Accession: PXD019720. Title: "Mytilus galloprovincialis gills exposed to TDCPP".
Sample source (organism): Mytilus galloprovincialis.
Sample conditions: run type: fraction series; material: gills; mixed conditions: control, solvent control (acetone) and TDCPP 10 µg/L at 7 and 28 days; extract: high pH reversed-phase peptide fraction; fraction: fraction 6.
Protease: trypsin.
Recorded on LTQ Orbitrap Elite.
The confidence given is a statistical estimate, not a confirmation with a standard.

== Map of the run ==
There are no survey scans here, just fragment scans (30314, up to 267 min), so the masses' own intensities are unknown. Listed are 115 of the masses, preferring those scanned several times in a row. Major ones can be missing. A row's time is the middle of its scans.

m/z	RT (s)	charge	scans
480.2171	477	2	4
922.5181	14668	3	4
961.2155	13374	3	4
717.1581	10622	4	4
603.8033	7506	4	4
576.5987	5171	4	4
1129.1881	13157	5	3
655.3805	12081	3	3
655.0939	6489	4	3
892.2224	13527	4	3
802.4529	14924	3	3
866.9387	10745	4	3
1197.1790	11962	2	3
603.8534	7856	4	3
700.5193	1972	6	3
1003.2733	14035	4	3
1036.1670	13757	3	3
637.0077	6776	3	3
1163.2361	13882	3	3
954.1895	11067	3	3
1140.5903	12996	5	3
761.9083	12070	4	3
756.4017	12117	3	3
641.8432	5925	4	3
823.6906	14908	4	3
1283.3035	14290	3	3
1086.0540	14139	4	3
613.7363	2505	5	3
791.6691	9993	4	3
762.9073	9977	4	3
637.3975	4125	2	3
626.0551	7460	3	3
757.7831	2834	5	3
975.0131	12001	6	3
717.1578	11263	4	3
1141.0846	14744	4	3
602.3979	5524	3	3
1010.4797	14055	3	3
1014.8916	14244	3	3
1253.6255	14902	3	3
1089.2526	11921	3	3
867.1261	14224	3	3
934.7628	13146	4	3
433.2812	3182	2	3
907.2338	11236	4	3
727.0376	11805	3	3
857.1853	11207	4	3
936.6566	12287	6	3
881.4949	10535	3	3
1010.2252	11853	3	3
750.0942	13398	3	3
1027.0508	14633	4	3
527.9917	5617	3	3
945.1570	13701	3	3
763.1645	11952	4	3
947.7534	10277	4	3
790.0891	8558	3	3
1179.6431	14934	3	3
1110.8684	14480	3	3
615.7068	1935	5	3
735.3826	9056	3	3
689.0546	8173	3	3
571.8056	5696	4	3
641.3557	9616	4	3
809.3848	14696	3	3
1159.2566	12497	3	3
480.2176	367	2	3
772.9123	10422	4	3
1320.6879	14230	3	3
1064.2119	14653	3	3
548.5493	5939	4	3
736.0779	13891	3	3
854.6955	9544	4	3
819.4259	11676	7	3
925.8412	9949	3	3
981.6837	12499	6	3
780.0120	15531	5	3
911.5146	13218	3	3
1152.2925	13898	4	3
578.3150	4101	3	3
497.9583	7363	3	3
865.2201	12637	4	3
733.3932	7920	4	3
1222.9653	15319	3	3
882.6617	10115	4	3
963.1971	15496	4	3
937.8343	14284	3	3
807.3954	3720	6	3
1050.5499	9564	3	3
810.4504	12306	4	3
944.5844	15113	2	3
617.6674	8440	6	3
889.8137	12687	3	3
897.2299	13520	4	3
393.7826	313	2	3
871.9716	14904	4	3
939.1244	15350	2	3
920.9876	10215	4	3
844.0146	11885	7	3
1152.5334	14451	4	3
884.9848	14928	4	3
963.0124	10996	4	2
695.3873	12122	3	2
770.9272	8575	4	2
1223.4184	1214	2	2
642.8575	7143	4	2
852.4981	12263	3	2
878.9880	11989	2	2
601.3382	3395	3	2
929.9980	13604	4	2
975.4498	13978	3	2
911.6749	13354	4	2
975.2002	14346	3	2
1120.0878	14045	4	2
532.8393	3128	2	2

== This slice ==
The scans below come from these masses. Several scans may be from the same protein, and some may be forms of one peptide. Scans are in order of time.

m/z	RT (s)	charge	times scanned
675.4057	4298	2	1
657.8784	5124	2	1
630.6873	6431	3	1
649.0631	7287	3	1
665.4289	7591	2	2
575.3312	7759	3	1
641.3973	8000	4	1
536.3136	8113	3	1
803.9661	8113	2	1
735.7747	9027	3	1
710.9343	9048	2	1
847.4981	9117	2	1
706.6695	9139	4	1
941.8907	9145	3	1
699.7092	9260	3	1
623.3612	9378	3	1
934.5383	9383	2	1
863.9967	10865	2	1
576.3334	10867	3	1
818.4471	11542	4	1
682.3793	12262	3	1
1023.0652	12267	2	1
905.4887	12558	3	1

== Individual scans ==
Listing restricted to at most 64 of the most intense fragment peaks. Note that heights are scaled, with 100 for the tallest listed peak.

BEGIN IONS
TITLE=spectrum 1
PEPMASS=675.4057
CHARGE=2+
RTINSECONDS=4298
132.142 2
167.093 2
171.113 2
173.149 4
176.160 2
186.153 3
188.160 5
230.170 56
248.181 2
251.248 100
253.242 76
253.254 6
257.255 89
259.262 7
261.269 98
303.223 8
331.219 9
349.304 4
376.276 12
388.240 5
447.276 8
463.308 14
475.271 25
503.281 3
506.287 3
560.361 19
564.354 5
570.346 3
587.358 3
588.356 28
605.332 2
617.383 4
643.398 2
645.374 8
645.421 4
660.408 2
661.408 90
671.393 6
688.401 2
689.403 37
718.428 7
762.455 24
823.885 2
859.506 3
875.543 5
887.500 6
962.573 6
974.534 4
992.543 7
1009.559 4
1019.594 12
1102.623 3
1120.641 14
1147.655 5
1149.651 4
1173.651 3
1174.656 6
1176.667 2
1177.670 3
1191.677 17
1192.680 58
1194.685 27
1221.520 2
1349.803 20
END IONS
Peak labels: [(376.28, "y(1) +K(+229.16)"), (463.31, "y(2) +S"), (564.35, "y(3) +T"), (661.41, "y(4) +P"), (762.46, "y(5) +T"), (875.54, "y(6) +L"), (962.57, "y(7) +S"), (1019.59, "y(8) +G"), (331.22, "b(1) +(+229.16)-T"), (388.24, "b(2) +G"), (475.27, "b(3) +S"), (588.36, "b(4) +L"), (689.40, "b(5) +T"), (887.50, "b(7) +PT"), (974.53, "b(8) +S"), (643.40, "y(4)-H2O"), (570.35, "b(4)-H2O"), (671.39, "b(5)-H2O"), (303.22, "a(1)"), (447.28, "a(3)"), (560.36, "a(4)"), (859.51, "a(7)"), (1349.80, "parent"), (230.17, "cleaved tag")]
Putative peptide: (+229.16)-TGSLTPTSK(+229.16) 99%
Protein: Integrin beta (MGAL_10B081460, A0A8B6DS00)

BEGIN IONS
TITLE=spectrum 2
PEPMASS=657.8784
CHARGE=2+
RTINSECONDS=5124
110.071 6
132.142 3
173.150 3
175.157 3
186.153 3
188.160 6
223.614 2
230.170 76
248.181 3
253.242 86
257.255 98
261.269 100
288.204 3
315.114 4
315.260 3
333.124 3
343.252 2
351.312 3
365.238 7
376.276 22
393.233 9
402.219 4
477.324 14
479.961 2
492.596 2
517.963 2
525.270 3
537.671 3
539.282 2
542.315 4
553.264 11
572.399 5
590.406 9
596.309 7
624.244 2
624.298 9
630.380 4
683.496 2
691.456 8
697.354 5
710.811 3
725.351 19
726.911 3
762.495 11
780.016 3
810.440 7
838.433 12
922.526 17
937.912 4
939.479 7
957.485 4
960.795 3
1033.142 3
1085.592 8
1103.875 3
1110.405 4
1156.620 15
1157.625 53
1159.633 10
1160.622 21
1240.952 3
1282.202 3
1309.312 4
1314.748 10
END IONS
Peak labels: [(376.28, "y(1) +K(+229.16)"), (477.32, "y(2) +T"), (590.41, "y(3) +I"), (691.46, "y(4) +T"), (762.50, "y(5) +A"), (922.53, "y(6) +C(+57.02)"), (393.23, "b(1) +(+229.16)-Y"), (553.26, "b(2) +C(+57.02)"), (624.30, "b(3) +A"), (725.35, "b(4) +T"), (838.43, "b(5) +I"), (939.48, "b(6) +T"), (572.40, "y(3)-H2O"), (365.24, "a(1)"), (525.27, "a(2)"), (596.31, "a(3)"), (697.35, "a(4)"), (810.44, "a(5)"), (1314.75, "parent"), (315.11, "C(+57.02)AT-H2O internal"), (333.12, "C(+57.02)AT internal"), (230.17, "cleaved tag")]
Putative peptide: (+229.16)-YC(+57.02)ATITK(+229.16) 99%
Protein: 2-hydroxyacyl-CoA lyase 2 (MGAL_10B059971, A0A8B6GU83)

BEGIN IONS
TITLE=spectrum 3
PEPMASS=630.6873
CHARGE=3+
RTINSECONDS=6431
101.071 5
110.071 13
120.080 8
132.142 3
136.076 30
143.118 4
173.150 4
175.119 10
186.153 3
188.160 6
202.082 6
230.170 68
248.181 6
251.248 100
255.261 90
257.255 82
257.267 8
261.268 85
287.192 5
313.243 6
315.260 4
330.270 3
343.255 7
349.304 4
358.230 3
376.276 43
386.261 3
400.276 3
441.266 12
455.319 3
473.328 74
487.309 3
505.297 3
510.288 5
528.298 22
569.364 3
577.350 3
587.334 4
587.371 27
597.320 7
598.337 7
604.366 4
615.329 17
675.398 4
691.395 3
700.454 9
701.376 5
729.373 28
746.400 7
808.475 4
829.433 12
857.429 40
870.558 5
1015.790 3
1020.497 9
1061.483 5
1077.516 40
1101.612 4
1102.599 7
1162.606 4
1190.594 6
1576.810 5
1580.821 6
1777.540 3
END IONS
Peak labels: [(376.28, "y(1) +K(+229.16)"), (473.33, "y(2) +P"), (587.37, "y(3) +N"), (700.45, "y(4) +I"), (870.56, "y(6) +GL"), (287.19, "b(1) +(+229.16)-G"), (441.27, "b(3) +PG"), (528.30, "b(4) +S"), (615.33, "b(5) +S"), (729.37, "b(6) +N"), (857.43, "b(7) +Q"), (1020.50, "b(8) +Y"), (1077.52, "b(9) +G"), (1190.59, "b(10) +L"), (455.32, "y(2)-H2O"), (569.36, "y(3)-H2O"), (510.29, "b(4)-H2O"), (597.32, "b(5)-H2O"), (587.33, "a(5)"), (701.38, "a(6)"), (829.43, "a(7)"), (1162.61, "a(10)"), (101.07, "Q immonium"), (136.08, "Y immonium"), (230.17, "cleaved tag")]
Putative peptide: (+229.16)-GPGSSNQYGLINPK(+229.16) 99%
Protein: C2 domain-containing protein (MGAL_10B032472, A0A8B6EX76)

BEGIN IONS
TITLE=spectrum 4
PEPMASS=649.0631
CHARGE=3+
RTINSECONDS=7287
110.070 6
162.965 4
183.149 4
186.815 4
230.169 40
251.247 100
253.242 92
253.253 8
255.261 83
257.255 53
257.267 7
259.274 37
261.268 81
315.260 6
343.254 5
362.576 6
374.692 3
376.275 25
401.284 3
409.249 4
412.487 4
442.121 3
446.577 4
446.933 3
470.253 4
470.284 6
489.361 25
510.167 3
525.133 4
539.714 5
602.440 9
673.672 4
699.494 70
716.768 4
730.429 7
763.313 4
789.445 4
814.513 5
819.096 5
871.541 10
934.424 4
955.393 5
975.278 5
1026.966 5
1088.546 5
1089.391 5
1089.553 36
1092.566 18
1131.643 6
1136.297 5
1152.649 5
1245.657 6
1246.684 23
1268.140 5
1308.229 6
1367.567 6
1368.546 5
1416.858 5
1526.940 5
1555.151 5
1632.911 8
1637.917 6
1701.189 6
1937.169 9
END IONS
Peak labels: [(376.28, "y(1) +K(+229.16)"), (489.36, "y(2) +L"), (602.44, "y(3) +L"), (699.49, "y(4) +P"), (814.51, "y(5) +D"), (871.54, "y(6) +G"), (1245.66, "y(9) +NEM"), (343.25, "b(1) +(+229.16)-I"), (1131.64, "b(6)"), (1246.68, "b(7) +D"), (315.26, "a(1)"), (230.17, "cleaved tag")]
Putative peptide: (+229.16)-IK(+229.16)NEMGDPLLK(+229.16) 99%
Protein: Thioredoxin domain-containing protein 3 (MGAL_10B021546, A0A8B6BED3)

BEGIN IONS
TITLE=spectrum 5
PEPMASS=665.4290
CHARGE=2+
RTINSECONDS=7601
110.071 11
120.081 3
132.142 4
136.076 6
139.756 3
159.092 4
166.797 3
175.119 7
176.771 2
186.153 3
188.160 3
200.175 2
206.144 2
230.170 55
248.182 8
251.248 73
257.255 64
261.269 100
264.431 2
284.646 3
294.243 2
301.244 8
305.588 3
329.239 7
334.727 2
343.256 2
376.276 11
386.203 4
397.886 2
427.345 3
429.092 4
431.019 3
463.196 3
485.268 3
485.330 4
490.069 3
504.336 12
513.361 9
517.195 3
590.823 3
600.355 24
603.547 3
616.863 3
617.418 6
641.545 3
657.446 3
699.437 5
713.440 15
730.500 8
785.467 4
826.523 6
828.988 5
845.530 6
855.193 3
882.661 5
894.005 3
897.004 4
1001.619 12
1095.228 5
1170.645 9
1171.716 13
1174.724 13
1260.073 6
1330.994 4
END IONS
Peak labels: [(376.28, "y(1) +K(+229.16)"), (504.34, "y(2) +Q"), (617.42, "y(3) +I"), (730.50, "y(4) +L"), (845.53, "y(5) +D"), (1001.62, "y(7) +GV"), (329.24, "b(1) +(+229.16)-V"), (485.33, "b(3) +GV"), (600.36, "b(4) +D"), (713.44, "b(5) +L"), (826.52, "b(6) +I"), (301.24, "a(1)"), (230.17, "cleaved tag")]
Putative peptide: (+229.16)-VGVDLIQK(+229.16) 99%
Protein: Deubiquitinating enzyme eIF3f (MGAL_10B045916, A0A8B6BFM6)

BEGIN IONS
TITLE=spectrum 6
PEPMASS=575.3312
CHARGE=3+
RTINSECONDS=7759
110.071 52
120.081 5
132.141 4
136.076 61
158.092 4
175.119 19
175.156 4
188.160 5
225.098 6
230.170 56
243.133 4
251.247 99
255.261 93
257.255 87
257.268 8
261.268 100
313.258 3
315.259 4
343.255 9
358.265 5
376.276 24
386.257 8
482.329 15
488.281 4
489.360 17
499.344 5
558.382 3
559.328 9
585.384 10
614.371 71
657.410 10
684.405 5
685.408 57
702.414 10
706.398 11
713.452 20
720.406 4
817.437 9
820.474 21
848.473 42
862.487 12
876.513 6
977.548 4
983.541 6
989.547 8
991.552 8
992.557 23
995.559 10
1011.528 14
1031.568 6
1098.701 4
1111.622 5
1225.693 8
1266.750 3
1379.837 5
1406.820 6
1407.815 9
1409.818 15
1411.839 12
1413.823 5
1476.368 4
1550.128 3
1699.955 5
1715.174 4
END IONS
Peak labels: [(376.28, "y(1) +K(+229.16)"), (489.36, "y(2) +L"), (713.45, "y(4) +HS"), (876.51, "y(5) +Y"), (386.26, "b(2) +(+229.16)-GV"), (499.34, "b(3) +L"), (614.37, "b(4) +D"), (685.41, "b(5) +A"), (848.47, "b(6) +Y"), (1011.53, "b(7) +Y"), (558.38, "y(3)-H2O"), (358.27, "a(2)"), (657.41, "a(5)"), (820.47, "a(6)"), (983.54, "a(7)"), (862.49, "parent^2+"), (110.07, "H immonium"), (136.08, "Y immonium"), (230.17, "cleaved tag")]
Putative peptide: (+229.16)-GVLDAYYHSLK(+229.16) 99%
Protein: C2 domain-containing protein (MGAL_10B032472, A0A8B6EX76)
Likely interfering peptide: (+229.16)-LLEFAADK(+229.16)K(+229.16)/3 at m/z 574.70, with b(3) 585.38, b(7) 989.55, y(7) 1266.75, y(8) 1379.84

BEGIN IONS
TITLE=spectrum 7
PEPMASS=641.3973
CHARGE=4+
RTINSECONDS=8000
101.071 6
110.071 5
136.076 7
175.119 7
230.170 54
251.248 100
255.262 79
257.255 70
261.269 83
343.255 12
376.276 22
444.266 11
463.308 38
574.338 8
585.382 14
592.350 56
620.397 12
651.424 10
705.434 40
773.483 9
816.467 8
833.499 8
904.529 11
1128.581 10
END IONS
Peak labels: [(376.28, "y(1) +K(+229.16)"), (463.31, "y(2) +S"), (592.35, "y(3) +E"), (705.43, "y(4) +L"), (833.50, "y(5) +Q"), (904.53, "y(6) +A"), (651.42, "b(5)^2+"), (773.48, "b(7)^2+ +PF"), (574.34, "y(3)-H2O"), (816.47, "y(5)-NH3"), (101.07, "Q immonium"), (230.17, "cleaved tag")]
Putative peptide: (+229.16)-K(+229.16)EIK(+229.16)DPFIAQLESK(+229.16) 99%
Protein: Thioredoxin domain-containing protein 3 (MGAL_10B021546, A0A8B6BED3)

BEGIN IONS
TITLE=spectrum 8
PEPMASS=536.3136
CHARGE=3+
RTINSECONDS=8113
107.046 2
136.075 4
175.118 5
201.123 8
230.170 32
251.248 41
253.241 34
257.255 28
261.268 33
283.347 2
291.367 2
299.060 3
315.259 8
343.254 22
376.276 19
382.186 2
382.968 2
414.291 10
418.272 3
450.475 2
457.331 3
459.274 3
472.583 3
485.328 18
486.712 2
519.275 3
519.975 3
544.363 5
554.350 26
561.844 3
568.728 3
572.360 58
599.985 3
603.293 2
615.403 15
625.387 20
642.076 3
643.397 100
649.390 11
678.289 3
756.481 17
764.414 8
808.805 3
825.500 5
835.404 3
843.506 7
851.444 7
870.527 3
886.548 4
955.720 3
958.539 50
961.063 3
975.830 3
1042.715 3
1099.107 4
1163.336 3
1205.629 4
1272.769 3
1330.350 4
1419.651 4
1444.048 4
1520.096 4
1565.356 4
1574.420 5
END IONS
Peak labels: [(376.28, "y(1) +K(+229.16)"), (649.39, "y(3) +IC(+57.02)"), (764.41, "y(4) +D"), (851.44, "y(5) +S"), (343.25, "b(1) +(+229.16)-I"), (414.29, "b(2) +A"), (485.33, "b(3) +A"), (572.36, "b(4) +S"), (643.40, "b(5) +A"), (756.48, "b(6) +L"), (843.51, "b(7) +S"), (958.54, "b(8) +D"), (519.28, "y(2)-NH3"), (554.35, "b(4)-H2O"), (625.39, "b(5)-H2O"), (825.50, "b(7)-H2O"), (315.26, "a(1)"), (457.33, "a(3)"), (544.36, "a(4)"), (615.40, "a(5)"), (201.12, "LS internal"), (230.17, "cleaved tag")]
Putative peptide: (+229.16)-IAASALSDIC(+57.02)K(+229.16) 99%
Protein: Sperm-associated antigen 6 (MGAL_10B072896, A0A8B6GL71)

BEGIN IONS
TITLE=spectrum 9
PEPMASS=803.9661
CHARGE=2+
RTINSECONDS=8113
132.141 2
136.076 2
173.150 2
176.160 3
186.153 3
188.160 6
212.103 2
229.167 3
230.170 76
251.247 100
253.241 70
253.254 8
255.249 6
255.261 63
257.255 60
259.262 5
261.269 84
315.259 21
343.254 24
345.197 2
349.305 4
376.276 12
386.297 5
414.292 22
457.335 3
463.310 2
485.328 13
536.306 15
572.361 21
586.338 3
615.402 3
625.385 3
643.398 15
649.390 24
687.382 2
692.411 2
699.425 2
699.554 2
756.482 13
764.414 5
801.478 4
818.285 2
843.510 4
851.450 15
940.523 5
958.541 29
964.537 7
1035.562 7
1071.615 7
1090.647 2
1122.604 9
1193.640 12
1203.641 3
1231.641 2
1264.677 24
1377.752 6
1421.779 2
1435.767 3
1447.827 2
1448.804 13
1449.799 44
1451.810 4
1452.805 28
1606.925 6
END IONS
The same neutral mass as scan 8, in a different charge state and at about the same time. The peaks in common include scan 8's b(5), b(6), b(7), b(8), y(1), y(3), y(4) and y(5).
Peak labels: [(376.28, "y(1) +K(+229.16)"), (536.31, "y(2) +C(+57.02)"), (649.39, "y(3) +I"), (764.41, "y(4) +D"), (851.45, "y(5) +S"), (964.54, "y(6) +L"), (1035.56, "y(7) +A"), (1122.60, "y(8) +S"), (1193.64, "y(9) +A"), (1264.68, "y(10) +A"), (343.25, "b(1) +(+229.16)-I"), (414.29, "b(2) +A"), (485.33, "b(3) +A"), (572.36, "b(4) +S"), (643.40, "b(5) +A"), (756.48, "b(6) +L"), (843.51, "b(7) +S"), (958.54, "b(8) +D"), (625.39, "b(5)-H2O"), (940.52, "b(8)-H2O"), (315.26, "a(1)"), (386.30, "a(2)"), (457.34, "a(3)"), (615.40, "a(5)"), (1606.93, "parent"), (230.17, "cleaved tag")]
Putative peptide: (+229.16)-IAASALSDIC(+57.02)K(+229.16) 99%
Protein: Sperm-associated antigen 6 (MGAL_10B072896, A0A8B6GL71)

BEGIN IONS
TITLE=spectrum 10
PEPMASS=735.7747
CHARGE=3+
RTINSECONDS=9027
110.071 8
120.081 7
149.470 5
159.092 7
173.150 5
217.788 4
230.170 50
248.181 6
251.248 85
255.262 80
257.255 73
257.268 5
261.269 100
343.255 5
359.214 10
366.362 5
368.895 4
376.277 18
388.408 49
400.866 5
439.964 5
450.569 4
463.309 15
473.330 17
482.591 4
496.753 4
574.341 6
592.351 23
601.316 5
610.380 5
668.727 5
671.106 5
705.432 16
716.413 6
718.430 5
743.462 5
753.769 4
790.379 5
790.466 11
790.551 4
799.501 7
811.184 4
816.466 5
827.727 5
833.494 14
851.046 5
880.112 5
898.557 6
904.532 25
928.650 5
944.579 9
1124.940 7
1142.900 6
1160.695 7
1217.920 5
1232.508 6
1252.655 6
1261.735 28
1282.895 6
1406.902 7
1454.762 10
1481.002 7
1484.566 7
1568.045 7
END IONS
Compared with scan 7, this peptide measures about 357.26 Da lighter. Recurring here: scan 7's y(1), y(2), y(3), y(4), y(5) and y(6).
Peak labels: [(376.28, "y(1) +K(+229.16)"), (463.31, "y(2) +S"), (592.35, "y(3) +E"), (705.43, "y(4) +L"), (833.49, "y(5) +Q"), (904.53, "y(6) +A"), (1261.74, "y(9) +PFI"), (359.21, "b(1) +(+229.16)-E"), (944.58, "b(4) +IK(+229.16)D"), (574.34, "y(3)-H2O"), (816.47, "y(5)-NH3"), (120.08, "F immonium"), (230.17, "cleaved tag")]
Putative peptide: (+229.16)-EIK(+229.16)DPFIAQLESK(+229.16) 99%
Protein: Thioredoxin domain-containing protein 3 (MGAL_10B021546, A0A8B6BED3)

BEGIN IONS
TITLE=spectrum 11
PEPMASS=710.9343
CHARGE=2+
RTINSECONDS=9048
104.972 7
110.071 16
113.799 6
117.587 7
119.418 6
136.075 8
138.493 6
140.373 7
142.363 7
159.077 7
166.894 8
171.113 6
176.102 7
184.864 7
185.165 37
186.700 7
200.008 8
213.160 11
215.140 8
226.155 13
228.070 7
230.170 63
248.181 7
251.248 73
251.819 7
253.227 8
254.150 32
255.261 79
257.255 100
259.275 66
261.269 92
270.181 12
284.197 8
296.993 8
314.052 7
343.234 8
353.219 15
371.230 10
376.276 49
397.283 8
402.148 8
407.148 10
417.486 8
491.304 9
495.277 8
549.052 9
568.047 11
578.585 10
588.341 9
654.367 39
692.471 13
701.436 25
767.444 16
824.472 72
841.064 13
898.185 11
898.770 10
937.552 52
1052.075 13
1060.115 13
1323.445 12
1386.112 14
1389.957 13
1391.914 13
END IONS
Peak labels: [(376.28, "y(1) +K(+229.16)"), (491.30, "y(2) +D"), (654.37, "y(3) +Y"), (767.44, "y(4) +I"), (824.47, "y(5) +G"), (937.55, "y(6) +L"), (213.16, "b(2) +VI"), (270.18, "b(3) +G"), (371.23, "b(4) +T"), (353.22, "b(4)-H2O"), (185.17, "a(2)"), (343.23, "a(4)"), (284.20, "LLG internal"), (397.28, "LLGI internal"), (136.08, "Y immonium"), (230.17, "cleaved tag")]
Putative peptide: VIGTLLGIYDK(+229.16) 99%
Protein: Deubiquitinating enzyme eIF3f (MGAL_10B045916, A0A8B6BFM6)

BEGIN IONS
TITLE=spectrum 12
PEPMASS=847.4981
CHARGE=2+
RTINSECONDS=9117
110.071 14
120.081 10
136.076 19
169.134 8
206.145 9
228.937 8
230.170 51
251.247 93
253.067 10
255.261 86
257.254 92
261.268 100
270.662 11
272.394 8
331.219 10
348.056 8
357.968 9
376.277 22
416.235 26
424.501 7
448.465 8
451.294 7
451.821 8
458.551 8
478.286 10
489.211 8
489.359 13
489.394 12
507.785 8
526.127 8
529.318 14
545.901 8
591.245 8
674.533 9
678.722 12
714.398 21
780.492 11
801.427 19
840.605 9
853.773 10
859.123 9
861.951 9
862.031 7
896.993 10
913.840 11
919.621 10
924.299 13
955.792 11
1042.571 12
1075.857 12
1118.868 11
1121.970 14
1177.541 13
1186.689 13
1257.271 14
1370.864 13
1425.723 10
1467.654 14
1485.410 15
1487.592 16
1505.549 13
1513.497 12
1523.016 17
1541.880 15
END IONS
Peak labels: [(376.28, "y(1) +K(+229.16)"), (489.36, "y(2) +L"), (416.24, "b(2) +(+229.16)-AD"), (529.32, "b(3) +L"), (714.40, "b(5) +AN"), (801.43, "b(6) +S"), (1042.57, "b(8) +IQ"), (136.08, "Y immonium"), (230.17, "cleaved tag")]
Putative peptide: (+229.16)-ADLANSIQYLK(+229.16) 90%
Protein: DH domain-containing protein (MGAL_10B005395, A0A8B6DTK3)

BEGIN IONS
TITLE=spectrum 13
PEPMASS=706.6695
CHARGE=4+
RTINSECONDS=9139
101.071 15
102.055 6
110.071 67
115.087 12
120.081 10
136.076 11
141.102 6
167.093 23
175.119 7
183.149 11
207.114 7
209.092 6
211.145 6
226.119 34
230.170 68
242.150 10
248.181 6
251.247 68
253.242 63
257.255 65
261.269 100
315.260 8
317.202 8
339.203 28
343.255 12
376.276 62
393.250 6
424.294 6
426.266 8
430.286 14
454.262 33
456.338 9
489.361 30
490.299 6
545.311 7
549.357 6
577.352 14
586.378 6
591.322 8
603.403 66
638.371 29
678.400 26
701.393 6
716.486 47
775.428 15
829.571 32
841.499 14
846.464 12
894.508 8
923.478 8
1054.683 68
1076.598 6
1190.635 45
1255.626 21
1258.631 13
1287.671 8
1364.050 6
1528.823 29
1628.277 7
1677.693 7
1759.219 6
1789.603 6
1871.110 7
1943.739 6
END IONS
Peak labels: [(376.28, "y(1) +K(+229.16)"), (489.36, "y(2) +L"), (603.40, "y(3) +N"), (716.49, "y(4) +I"), (829.57, "y(5) +L"), (1054.68, "y(7) +PQ"), (1076.60, "b(6)"), (1190.64, "b(7) +N"), (1528.82, "b(10) +PIQ"), (586.38, "y(3)-NH3"), (317.20, "a(1)"), (339.20, "PIQ internal"), (101.07, "Q immonium"), (230.17, "cleaved tag")]
Putative peptide: (+229.16)-DGTK(+229.16)TDNPIQLQPQLINLK(+229.16) 99%
Protein: Integrin beta (MGAL_10B081460, A0A8B6DS00)

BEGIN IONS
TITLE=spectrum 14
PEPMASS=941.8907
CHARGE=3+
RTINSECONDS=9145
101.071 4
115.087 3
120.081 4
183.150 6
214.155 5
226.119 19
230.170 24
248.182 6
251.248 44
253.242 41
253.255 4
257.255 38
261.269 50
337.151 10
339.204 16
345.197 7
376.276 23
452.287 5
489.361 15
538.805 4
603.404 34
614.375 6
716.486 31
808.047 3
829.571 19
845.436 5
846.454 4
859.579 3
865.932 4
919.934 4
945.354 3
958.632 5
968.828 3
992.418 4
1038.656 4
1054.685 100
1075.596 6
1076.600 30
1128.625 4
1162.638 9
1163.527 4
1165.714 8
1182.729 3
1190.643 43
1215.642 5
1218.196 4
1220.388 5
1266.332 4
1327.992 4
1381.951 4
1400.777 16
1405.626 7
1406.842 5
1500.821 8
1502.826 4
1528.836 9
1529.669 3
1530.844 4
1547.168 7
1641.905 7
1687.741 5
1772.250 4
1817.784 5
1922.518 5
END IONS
Same neutral mass as scan 13, at another charge and at about the same time. Shared peaks include scan 13's b(7), b(10), y(1), y(2), y(3), y(4), y(5) and y(7).
Peak labels: [(376.28, "y(1) +K(+229.16)"), (489.36, "y(2) +L"), (603.40, "y(3) +N"), (716.49, "y(4) +I"), (829.57, "y(5) +L"), (1054.69, "y(7) +PQ"), (345.20, "b(1) +(+229.16)-D"), (1076.60, "b(6)"), (538.81, "b(6)^2+"), (1190.64, "b(7) +N"), (1400.78, "b(9) +PI"), (1528.84, "b(10) +Q"), (1165.71, "y(8)-NH3"), (226.12, "QP internal"), (339.20, "PIQ internal"), (452.29, "PIQL internal"), (101.07, "Q immonium"), (230.17, "cleaved tag")]
Putative peptide: (+229.16)-DGTK(+229.16)TDNPIQLQPQLINLK(+229.16) 99%
Protein: Integrin beta (MGAL_10B081460, A0A8B6DS00)

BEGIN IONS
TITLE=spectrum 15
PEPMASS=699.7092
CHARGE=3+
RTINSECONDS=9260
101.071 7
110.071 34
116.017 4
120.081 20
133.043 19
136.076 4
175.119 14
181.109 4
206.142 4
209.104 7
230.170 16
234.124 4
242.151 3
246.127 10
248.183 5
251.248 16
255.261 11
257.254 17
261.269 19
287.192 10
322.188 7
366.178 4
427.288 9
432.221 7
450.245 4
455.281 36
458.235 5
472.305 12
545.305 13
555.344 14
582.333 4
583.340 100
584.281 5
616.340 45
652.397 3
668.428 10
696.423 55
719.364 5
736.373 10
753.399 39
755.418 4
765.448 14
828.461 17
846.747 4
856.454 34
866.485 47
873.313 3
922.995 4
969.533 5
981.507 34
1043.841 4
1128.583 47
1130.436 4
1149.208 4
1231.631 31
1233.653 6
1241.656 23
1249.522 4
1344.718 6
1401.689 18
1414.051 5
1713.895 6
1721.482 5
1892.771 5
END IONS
Peak labels: [(175.12, "y(1) +R"), (432.22, "y(3) +QE"), (545.31, "y(4) +L"), (616.34, "y(5) +A"), (753.40, "y(6) +H"), (866.49, "y(7) +I"), (981.51, "y(8) +D"), (1128.58, "y(9) +F"), (1241.66, "y(10) +I"), (1401.69, "y(11) +C(+57.02)"), (287.19, "b(1) +(+229.16)-G"), (455.28, "b(3) +PA"), (583.34, "b(4) +Q"), (696.42, "b(5) +I"), (856.45, "b(6) +C(+57.02)"), (969.53, "b(7) +I"), (1231.63, "b(9) +FD"), (1344.72, "b(10) +I"), (736.37, "y(6)-NH3"), (427.29, "a(3)"), (555.34, "a(4)"), (668.43, "a(5)"), (828.46, "a(6)"), (181.11, "HA-CO internal"), (209.10, "HA internal"), (242.15, "QI internal"), (322.19, "IHA internal"), (366.18, "DIH internal"), (450.25, "HALQ internal"), (101.07, "Q immonium"), (110.07, "H immonium"), (120.08, "F immonium"), (133.04, "C(cam) immonium"), (230.17, "cleaved tag")]
Putative peptide: (+229.16)-GPAQIC(+57.02)IFDIHALQER 99%
Protein: Ribose-phosphate pyrophosphokinase (MGAL_10B001490, A0A8B6F652)

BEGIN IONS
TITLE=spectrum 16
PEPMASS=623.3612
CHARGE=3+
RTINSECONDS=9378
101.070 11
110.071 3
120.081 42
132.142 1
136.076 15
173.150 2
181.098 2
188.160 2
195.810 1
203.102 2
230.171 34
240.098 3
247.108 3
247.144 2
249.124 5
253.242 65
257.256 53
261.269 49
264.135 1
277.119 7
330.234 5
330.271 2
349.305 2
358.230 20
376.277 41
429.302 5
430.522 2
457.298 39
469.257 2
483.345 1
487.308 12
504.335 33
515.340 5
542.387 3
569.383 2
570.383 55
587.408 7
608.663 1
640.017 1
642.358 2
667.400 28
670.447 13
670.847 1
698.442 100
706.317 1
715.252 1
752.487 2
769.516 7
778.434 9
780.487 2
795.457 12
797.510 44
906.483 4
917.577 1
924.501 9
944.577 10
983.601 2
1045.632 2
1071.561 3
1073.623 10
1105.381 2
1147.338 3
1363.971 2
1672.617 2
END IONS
Peak labels: [(376.28, "y(1) +K(+229.16)"), (504.34, "y(2) +Q"), (667.40, "y(3) +Y"), (795.46, "y(4) +Q"), (924.50, "y(5) +E"), (1071.56, "y(6) +F"), (358.23, "b(1) +(+229.16)-Q"), (457.30, "b(2) +V"), (570.38, "b(3) +L"), (698.44, "b(4) +Q"), (797.51, "b(5) +V"), (944.58, "b(6) +F"), (1073.62, "b(7) +E"), (487.31, "y(2)-NH3"), (778.43, "y(4)-NH3"), (906.48, "y(5)-H2O"), (780.49, "b(5)-NH3"), (330.23, "a(1)"), (429.30, "a(2)"), (542.39, "a(3)"), (670.45, "a(4)"), (769.52, "a(5)"), (1045.63, "a(7)"), (247.14, "VF internal"), (249.12, "FE-CO internal"), (277.12, "FE internal"), (101.07, "Q immonium"), (120.08, "F immonium"), (136.08, "Y immonium"), (230.17, "cleaved tag")]
Putative peptide: (+229.16)-QVLQVFEQYQK(+229.16) 99%
Protein: Sperm-associated antigen 6 (MGAL_10B072896, A0A8B6GL71)

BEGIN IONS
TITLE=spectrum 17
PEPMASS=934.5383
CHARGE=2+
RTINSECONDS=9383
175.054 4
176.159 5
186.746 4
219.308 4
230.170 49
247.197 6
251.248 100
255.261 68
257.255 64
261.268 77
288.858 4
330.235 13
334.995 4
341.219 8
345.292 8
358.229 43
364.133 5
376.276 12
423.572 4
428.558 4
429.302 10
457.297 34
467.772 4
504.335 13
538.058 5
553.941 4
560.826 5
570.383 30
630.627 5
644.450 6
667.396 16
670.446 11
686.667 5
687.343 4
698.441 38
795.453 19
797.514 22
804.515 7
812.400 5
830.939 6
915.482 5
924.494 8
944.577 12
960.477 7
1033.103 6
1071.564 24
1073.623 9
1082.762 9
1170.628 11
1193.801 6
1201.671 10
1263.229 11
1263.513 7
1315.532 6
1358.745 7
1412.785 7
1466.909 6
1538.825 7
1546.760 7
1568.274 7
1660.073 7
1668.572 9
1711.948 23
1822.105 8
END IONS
The same neutral mass as scan 16, at another charge and at about the same time. The peaks in common include that scan's b(6), b(7), y(1), y(2), y(3), y(4), y(5) and y(6).
Peak labels: [(376.28, "y(1) +K(+229.16)"), (504.34, "y(2) +Q"), (667.40, "y(3) +Y"), (795.45, "y(4) +Q"), (924.49, "y(5) +E"), (1071.56, "y(6) +F"), (1170.63, "y(7) +V"), (358.23, "b(1) +(+229.16)-Q"), (457.30, "b(2) +V"), (570.38, "b(3) +L"), (698.44, "b(4) +Q"), (797.51, "b(5) +V"), (944.58, "b(6) +F"), (1073.62, "b(7) +E"), (1201.67, "b(8) +Q"), (330.24, "a(1)"), (429.30, "a(2)"), (670.45, "a(4)"), (341.22, "VLQ internal"), (230.17, "cleaved tag")]
Putative peptide: (+229.16)-QVLQVFEQYQK(+229.16) 99%
Protein: Sperm-associated antigen 6 (MGAL_10B072896, A0A8B6GL71)

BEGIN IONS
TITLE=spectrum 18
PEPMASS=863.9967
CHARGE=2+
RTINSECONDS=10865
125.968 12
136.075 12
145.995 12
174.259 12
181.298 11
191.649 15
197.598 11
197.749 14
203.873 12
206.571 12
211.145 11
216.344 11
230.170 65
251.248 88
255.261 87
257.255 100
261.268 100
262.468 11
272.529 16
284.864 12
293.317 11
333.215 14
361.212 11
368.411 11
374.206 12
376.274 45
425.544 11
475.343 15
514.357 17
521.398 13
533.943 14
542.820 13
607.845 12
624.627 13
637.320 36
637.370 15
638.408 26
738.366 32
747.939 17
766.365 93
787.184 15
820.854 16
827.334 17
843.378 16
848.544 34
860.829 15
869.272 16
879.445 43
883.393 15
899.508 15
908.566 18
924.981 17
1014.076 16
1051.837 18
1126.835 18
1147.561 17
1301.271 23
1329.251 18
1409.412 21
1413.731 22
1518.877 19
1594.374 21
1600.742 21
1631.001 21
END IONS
Peak labels: [(376.27, "y(1) +K(+229.16)"), (475.34, "y(2) +V"), (638.41, "y(3) +Y"), (848.54, "y(5) +PI"), (361.21, "b(1) +(+229.16)-M"), (637.32, "b(3) +FE"), (766.37, "b(4) +E"), (879.45, "b(5) +I"), (333.22, "a(1)"), (738.37, "a(4)"), (374.21, "PIY internal"), (136.08, "Y immonium"), (230.17, "cleaved tag")]
Putative peptide: (+229.16)-MFEEIPIYVK(+229.16) 99%
Protein: Eukaryotic translation initiation factor 3 subunit H (MGAL_10B032148, A0A8B6CXE3)

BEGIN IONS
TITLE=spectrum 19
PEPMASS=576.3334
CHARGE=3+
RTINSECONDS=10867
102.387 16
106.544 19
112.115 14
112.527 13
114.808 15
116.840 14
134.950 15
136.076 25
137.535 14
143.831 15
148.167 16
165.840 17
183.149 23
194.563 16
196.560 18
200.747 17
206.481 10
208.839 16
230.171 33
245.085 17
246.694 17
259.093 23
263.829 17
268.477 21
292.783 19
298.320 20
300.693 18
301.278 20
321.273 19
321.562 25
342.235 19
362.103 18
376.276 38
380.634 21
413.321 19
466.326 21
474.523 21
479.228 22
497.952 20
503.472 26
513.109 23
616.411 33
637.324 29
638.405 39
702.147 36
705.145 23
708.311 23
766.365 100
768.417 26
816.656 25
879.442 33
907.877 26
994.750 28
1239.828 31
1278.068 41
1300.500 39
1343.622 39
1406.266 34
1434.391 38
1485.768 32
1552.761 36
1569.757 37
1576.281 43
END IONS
Same neutral mass as scan 18, in a different charge state and at about the same time. Shared peaks include that scan's b(3), b(4), b(5), y(1) and y(3).
Peak labels: [(376.28, "y(1) +K(+229.16)"), (638.41, "y(3) +YV"), (637.32, "b(3) +(+229.16)-MFE"), (766.37, "b(4) +E"), (879.44, "b(5) +I"), (136.08, "Y immonium"), (230.17, "cleaved tag")]
Putative peptide: (+229.16)-MFEEIPIYVK(+229.16) 95%
Protein: Eukaryotic translation initiation factor 3 subunit H (MGAL_10B032148, A0A8B6CXE3)

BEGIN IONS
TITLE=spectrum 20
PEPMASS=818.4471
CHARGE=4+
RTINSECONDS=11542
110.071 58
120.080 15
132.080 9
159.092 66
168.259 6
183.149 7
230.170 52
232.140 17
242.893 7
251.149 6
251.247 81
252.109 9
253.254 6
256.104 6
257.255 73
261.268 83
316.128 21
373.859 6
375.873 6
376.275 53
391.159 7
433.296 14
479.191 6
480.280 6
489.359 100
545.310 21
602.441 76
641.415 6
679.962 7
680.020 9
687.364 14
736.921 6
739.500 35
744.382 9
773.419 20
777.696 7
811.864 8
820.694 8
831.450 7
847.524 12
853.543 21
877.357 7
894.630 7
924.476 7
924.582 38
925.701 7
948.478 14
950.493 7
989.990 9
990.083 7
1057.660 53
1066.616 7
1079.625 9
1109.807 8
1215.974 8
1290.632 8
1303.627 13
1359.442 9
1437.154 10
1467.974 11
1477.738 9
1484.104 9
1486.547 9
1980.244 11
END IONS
Peak labels: [(376.28, "y(1) +K(+229.16)"), (489.36, "y(2) +I"), (602.44, "y(3) +L"), (739.50, "y(4) +H"), (853.54, "y(5) +N"), (924.58, "y(6) +A"), (545.31, "b(3) +(+229.16)-LSD"), (773.42, "b(5) +ID"), (831.45, "b(11)^2+"), (924.48, "b(13)^2+ +AD"), (110.07, "H immonium"), (159.09, "W immonium"), (230.17, "cleaved tag")]
Putative peptide: (+229.16)-LSDIDK(+229.16)DGMLDADEWALANHLIK(+229.16) 90%
Protein: EH domain-containing protein 1 (MGAL_10B084534, A0A8B6D865)

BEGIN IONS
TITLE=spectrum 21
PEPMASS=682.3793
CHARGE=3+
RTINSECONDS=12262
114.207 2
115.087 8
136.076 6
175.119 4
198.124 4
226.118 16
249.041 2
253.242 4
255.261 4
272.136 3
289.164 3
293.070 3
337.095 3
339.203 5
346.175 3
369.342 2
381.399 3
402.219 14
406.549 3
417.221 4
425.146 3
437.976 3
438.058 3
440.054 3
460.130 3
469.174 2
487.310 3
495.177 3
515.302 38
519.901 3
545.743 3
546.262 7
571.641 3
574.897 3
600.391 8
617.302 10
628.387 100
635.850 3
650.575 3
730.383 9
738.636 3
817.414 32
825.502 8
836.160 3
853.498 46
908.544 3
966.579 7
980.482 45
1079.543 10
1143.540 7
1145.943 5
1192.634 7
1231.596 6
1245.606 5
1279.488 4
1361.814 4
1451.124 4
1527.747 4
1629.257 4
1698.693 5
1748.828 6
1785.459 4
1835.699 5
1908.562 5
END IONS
Peak labels: [(175.12, "y(1) +R"), (289.16, "y(2) +N"), (417.22, "y(3) +Q"), (546.26, "y(4) +E"), (617.30, "y(5) +A"), (730.38, "y(6) +L"), (817.41, "y(7) +S"), (980.48, "y(8) +Y"), (1079.54, "y(9) +V"), (1192.63, "y(10) +L"), (402.22, "b(2) +(+229.16)-GD"), (515.30, "b(3) +I"), (628.39, "b(4) +L"), (853.50, "b(6) +PQ"), (966.58, "b(7) +L"), (272.14, "y(2)-NH3"), (487.31, "a(3)"), (600.39, "a(4)"), (825.50, "a(6)"), (198.12, "PQ-CO internal"), (226.12, "PQ internal"), (339.20, "LPQ internal"), (136.08, "Y immonium")]
Putative peptide: (+229.16)-GDILPQLVYSLAEQNR 99%
Protein: Sperm-associated antigen 6 (MGAL_10B072896, A0A8B6GL71)

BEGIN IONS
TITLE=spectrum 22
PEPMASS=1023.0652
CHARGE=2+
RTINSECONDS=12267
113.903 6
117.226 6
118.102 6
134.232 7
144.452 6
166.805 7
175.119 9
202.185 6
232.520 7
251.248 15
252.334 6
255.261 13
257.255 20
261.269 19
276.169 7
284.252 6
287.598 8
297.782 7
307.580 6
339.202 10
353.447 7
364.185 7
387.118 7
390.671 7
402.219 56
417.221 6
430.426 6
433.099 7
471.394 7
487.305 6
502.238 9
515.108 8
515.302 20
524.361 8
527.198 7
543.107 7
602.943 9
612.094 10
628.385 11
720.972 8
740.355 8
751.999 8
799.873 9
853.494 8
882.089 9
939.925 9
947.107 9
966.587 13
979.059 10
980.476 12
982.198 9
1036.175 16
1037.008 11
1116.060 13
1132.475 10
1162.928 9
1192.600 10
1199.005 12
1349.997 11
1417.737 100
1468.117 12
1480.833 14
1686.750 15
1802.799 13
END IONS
Same neutral mass as scan 21, at another charge and at about the same time. Recurring here: that scan's b(2), b(3), b(4), b(6), b(7), y(1), y(3) and y(8).
Peak labels: [(175.12, "y(1) +R"), (417.22, "y(3) +QN"), (980.48, "y(8)"), (1417.74, "y(12)"), (402.22, "b(2) +(+229.16)-GD"), (515.30, "b(3) +I"), (628.39, "b(4) +L"), (853.49, "b(6) +PQ"), (966.59, "b(7) +L"), (487.31, "a(3)"), (339.20, "LPQ internal"), (364.19, "YSL internal")]
Putative peptide: (+229.16)-GDILPQLVYSLAEQNR 99%
Protein: Sperm-associated antigen 6 (MGAL_10B072896, A0A8B6GL71)

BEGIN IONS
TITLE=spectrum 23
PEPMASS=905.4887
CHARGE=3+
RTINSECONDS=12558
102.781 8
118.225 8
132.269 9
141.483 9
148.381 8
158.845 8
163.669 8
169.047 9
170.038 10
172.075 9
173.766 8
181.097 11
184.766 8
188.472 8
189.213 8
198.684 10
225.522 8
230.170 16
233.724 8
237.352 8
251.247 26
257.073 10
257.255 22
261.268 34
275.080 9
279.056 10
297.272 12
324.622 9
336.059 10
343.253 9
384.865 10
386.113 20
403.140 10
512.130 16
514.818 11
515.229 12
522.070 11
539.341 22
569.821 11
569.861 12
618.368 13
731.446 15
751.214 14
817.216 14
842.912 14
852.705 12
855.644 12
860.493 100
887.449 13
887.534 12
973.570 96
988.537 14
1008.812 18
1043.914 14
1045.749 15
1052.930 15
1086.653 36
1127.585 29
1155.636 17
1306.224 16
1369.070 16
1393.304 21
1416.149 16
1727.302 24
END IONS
Peak labels: [(539.34, "y(2) +YK(+229.16)"), (1127.59, "y(7)"), (343.25, "b(1) +(+229.16)-L"), (618.37, "b(4) +TSS"), (731.45, "b(5) +L"), (860.49, "b(6) +E"), (973.57, "b(7) +L"), (1086.65, "b(8) +I"), (403.14, "C(+57.02)NQ internal"), (230.17, "cleaved tag")]
Putative peptide: (+229.16)-LTSSLELIC(+57.02)NQVVDTC(+57.02)LYK(+229.16) 90%
Protein: Protein phosphatase 1B (MGAL_10B087211, A0A8B6FGQ8)

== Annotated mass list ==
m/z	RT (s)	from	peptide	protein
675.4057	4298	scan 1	(+229.16)-TGSLTPTSK(+229.16)	Integrin beta (A0A8B6DS00)
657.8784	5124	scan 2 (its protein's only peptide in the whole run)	(+229.16)-YC(+57.02)ATITK(+229.16)	2-hydroxyacyl-CoA lyase 2 (A0A8B6GU83) (rests on one peptide)
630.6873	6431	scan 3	(+229.16)-GPGSSNQYGLINPK(+229.16)	C2 domain-containing protein (A0A8B6EX76)
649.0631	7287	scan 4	(+229.16)-IK(+229.16)NEMGDPLLK(+229.16)	Thioredoxin domain-containing protein 3 (A0A8B6BED3)
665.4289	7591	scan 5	(+229.16)-VGVDLIQK(+229.16)	Deubiquitinating enzyme eIF3f (A0A8B6BFM6)
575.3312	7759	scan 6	(+229.16)-GVLDAYYHSLK(+229.16)	C2 domain-containing protein (A0A8B6EX76)
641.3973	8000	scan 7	(+229.16)-K(+229.16)EIK(+229.16)DPFIAQLESK(+229.16)	Thioredoxin domain-containing protein 3 (A0A8B6BED3)
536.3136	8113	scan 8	(+229.16)-IAASALSDIC(+57.02)K(+229.16)	Sperm-associated antigen 6 (A0A8B6GL71)
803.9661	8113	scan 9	(+229.16)-IAASALSDIC(+57.02)K(+229.16)	Sperm-associated antigen 6 (A0A8B6GL71)
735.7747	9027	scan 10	(+229.16)-EIK(+229.16)DPFIAQLESK(+229.16)	Thioredoxin domain-containing protein 3 (A0A8B6BED3)
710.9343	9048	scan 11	VIGTLLGIYDK(+229.16)	Deubiquitinating enzyme eIF3f (A0A8B6BFM6)
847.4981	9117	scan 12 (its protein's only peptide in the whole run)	(+229.16)-ADLANSIQYLK(+229.16)	DH domain-containing protein (A0A8B6DTK3) (rests on one peptide)
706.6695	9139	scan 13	(+229.16)-DGTK(+229.16)TDNPIQLQPQLINLK(+229.16)	Integrin beta (A0A8B6DS00)
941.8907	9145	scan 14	(+229.16)-DGTK(+229.16)TDNPIQLQPQLINLK(+229.16)	Integrin beta (A0A8B6DS00)
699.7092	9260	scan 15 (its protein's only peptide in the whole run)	(+229.16)-GPAQIC(+57.02)IFDIHALQER	Ribose-phosphate pyrophosphokinase (A0A8B6F652) (rests on one peptide)
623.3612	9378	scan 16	(+229.16)-QVLQVFEQYQK(+229.16)	Sperm-associated antigen 6 (A0A8B6GL71)
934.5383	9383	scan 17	(+229.16)-QVLQVFEQYQK(+229.16)	Sperm-associated antigen 6 (A0A8B6GL71)
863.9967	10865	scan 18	(+229.16)-MFEEIPIYVK(+229.16)	Eukaryotic translation initiation factor 3 subunit H (A0A8B6CXE3)
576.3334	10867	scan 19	(+229.16)-MFEEIPIYVK(+229.16)	Eukaryotic translation initiation factor 3 subunit H (A0A8B6CXE3)
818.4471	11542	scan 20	(+229.16)-LSDIDK(+229.16)DGMLDADEWALANHLIK(+229.16)	EH domain-containing protein 1 (A0A8B6D865)
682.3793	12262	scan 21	(+229.16)-GDILPQLVYSLAEQNR	Sperm-associated antigen 6 (A0A8B6GL71)
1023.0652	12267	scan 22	(+229.16)-GDILPQLVYSLAEQNR	Sperm-associated antigen 6 (A0A8B6GL71)
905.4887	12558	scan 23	(+229.16)-LTSSLELIC(+57.02)NQVVDTC(+57.02)LYK(+229.16)	Protein phosphatase 1B (A0A8B6FGQ8)

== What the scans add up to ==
- Scans 1, 13 and 14: 2 peptides of Integrin beta (MGAL_10B081460, A0A8B6DS00). These scans cover residues 23-31 and 97-115 of its 503 residues.
- Scans 3 and 6: 2 peptides of C2 domain-containing protein (MGAL_10B032472, A0A8B6EX76). These scans cover residues 252-265 and 390-400 of its 551 residues.
- Scans 4, 7 and 10: 3 peptides of Thioredoxin domain-containing protein 3 (MGAL_10B021546, A0A8B6BED3). These scans cover residues 53-63 and 128-141 of its 183 residues.
- Scans 5 and 11: 2 peptides of Deubiquitinating enzyme eIF3f (MGAL_10B045916, A0A8B6BFM6). These scans cover residues 31-41 and 162-169 of its 225 residues.
- Scans 8, 9, 16, 17, 21 and 22: 3 peptides of Sperm-associated antigen 6 (MGAL_10B072896, A0A8B6GL71). These scans cover residues 5-15, 82-97 and 186-196 of its 507 residues.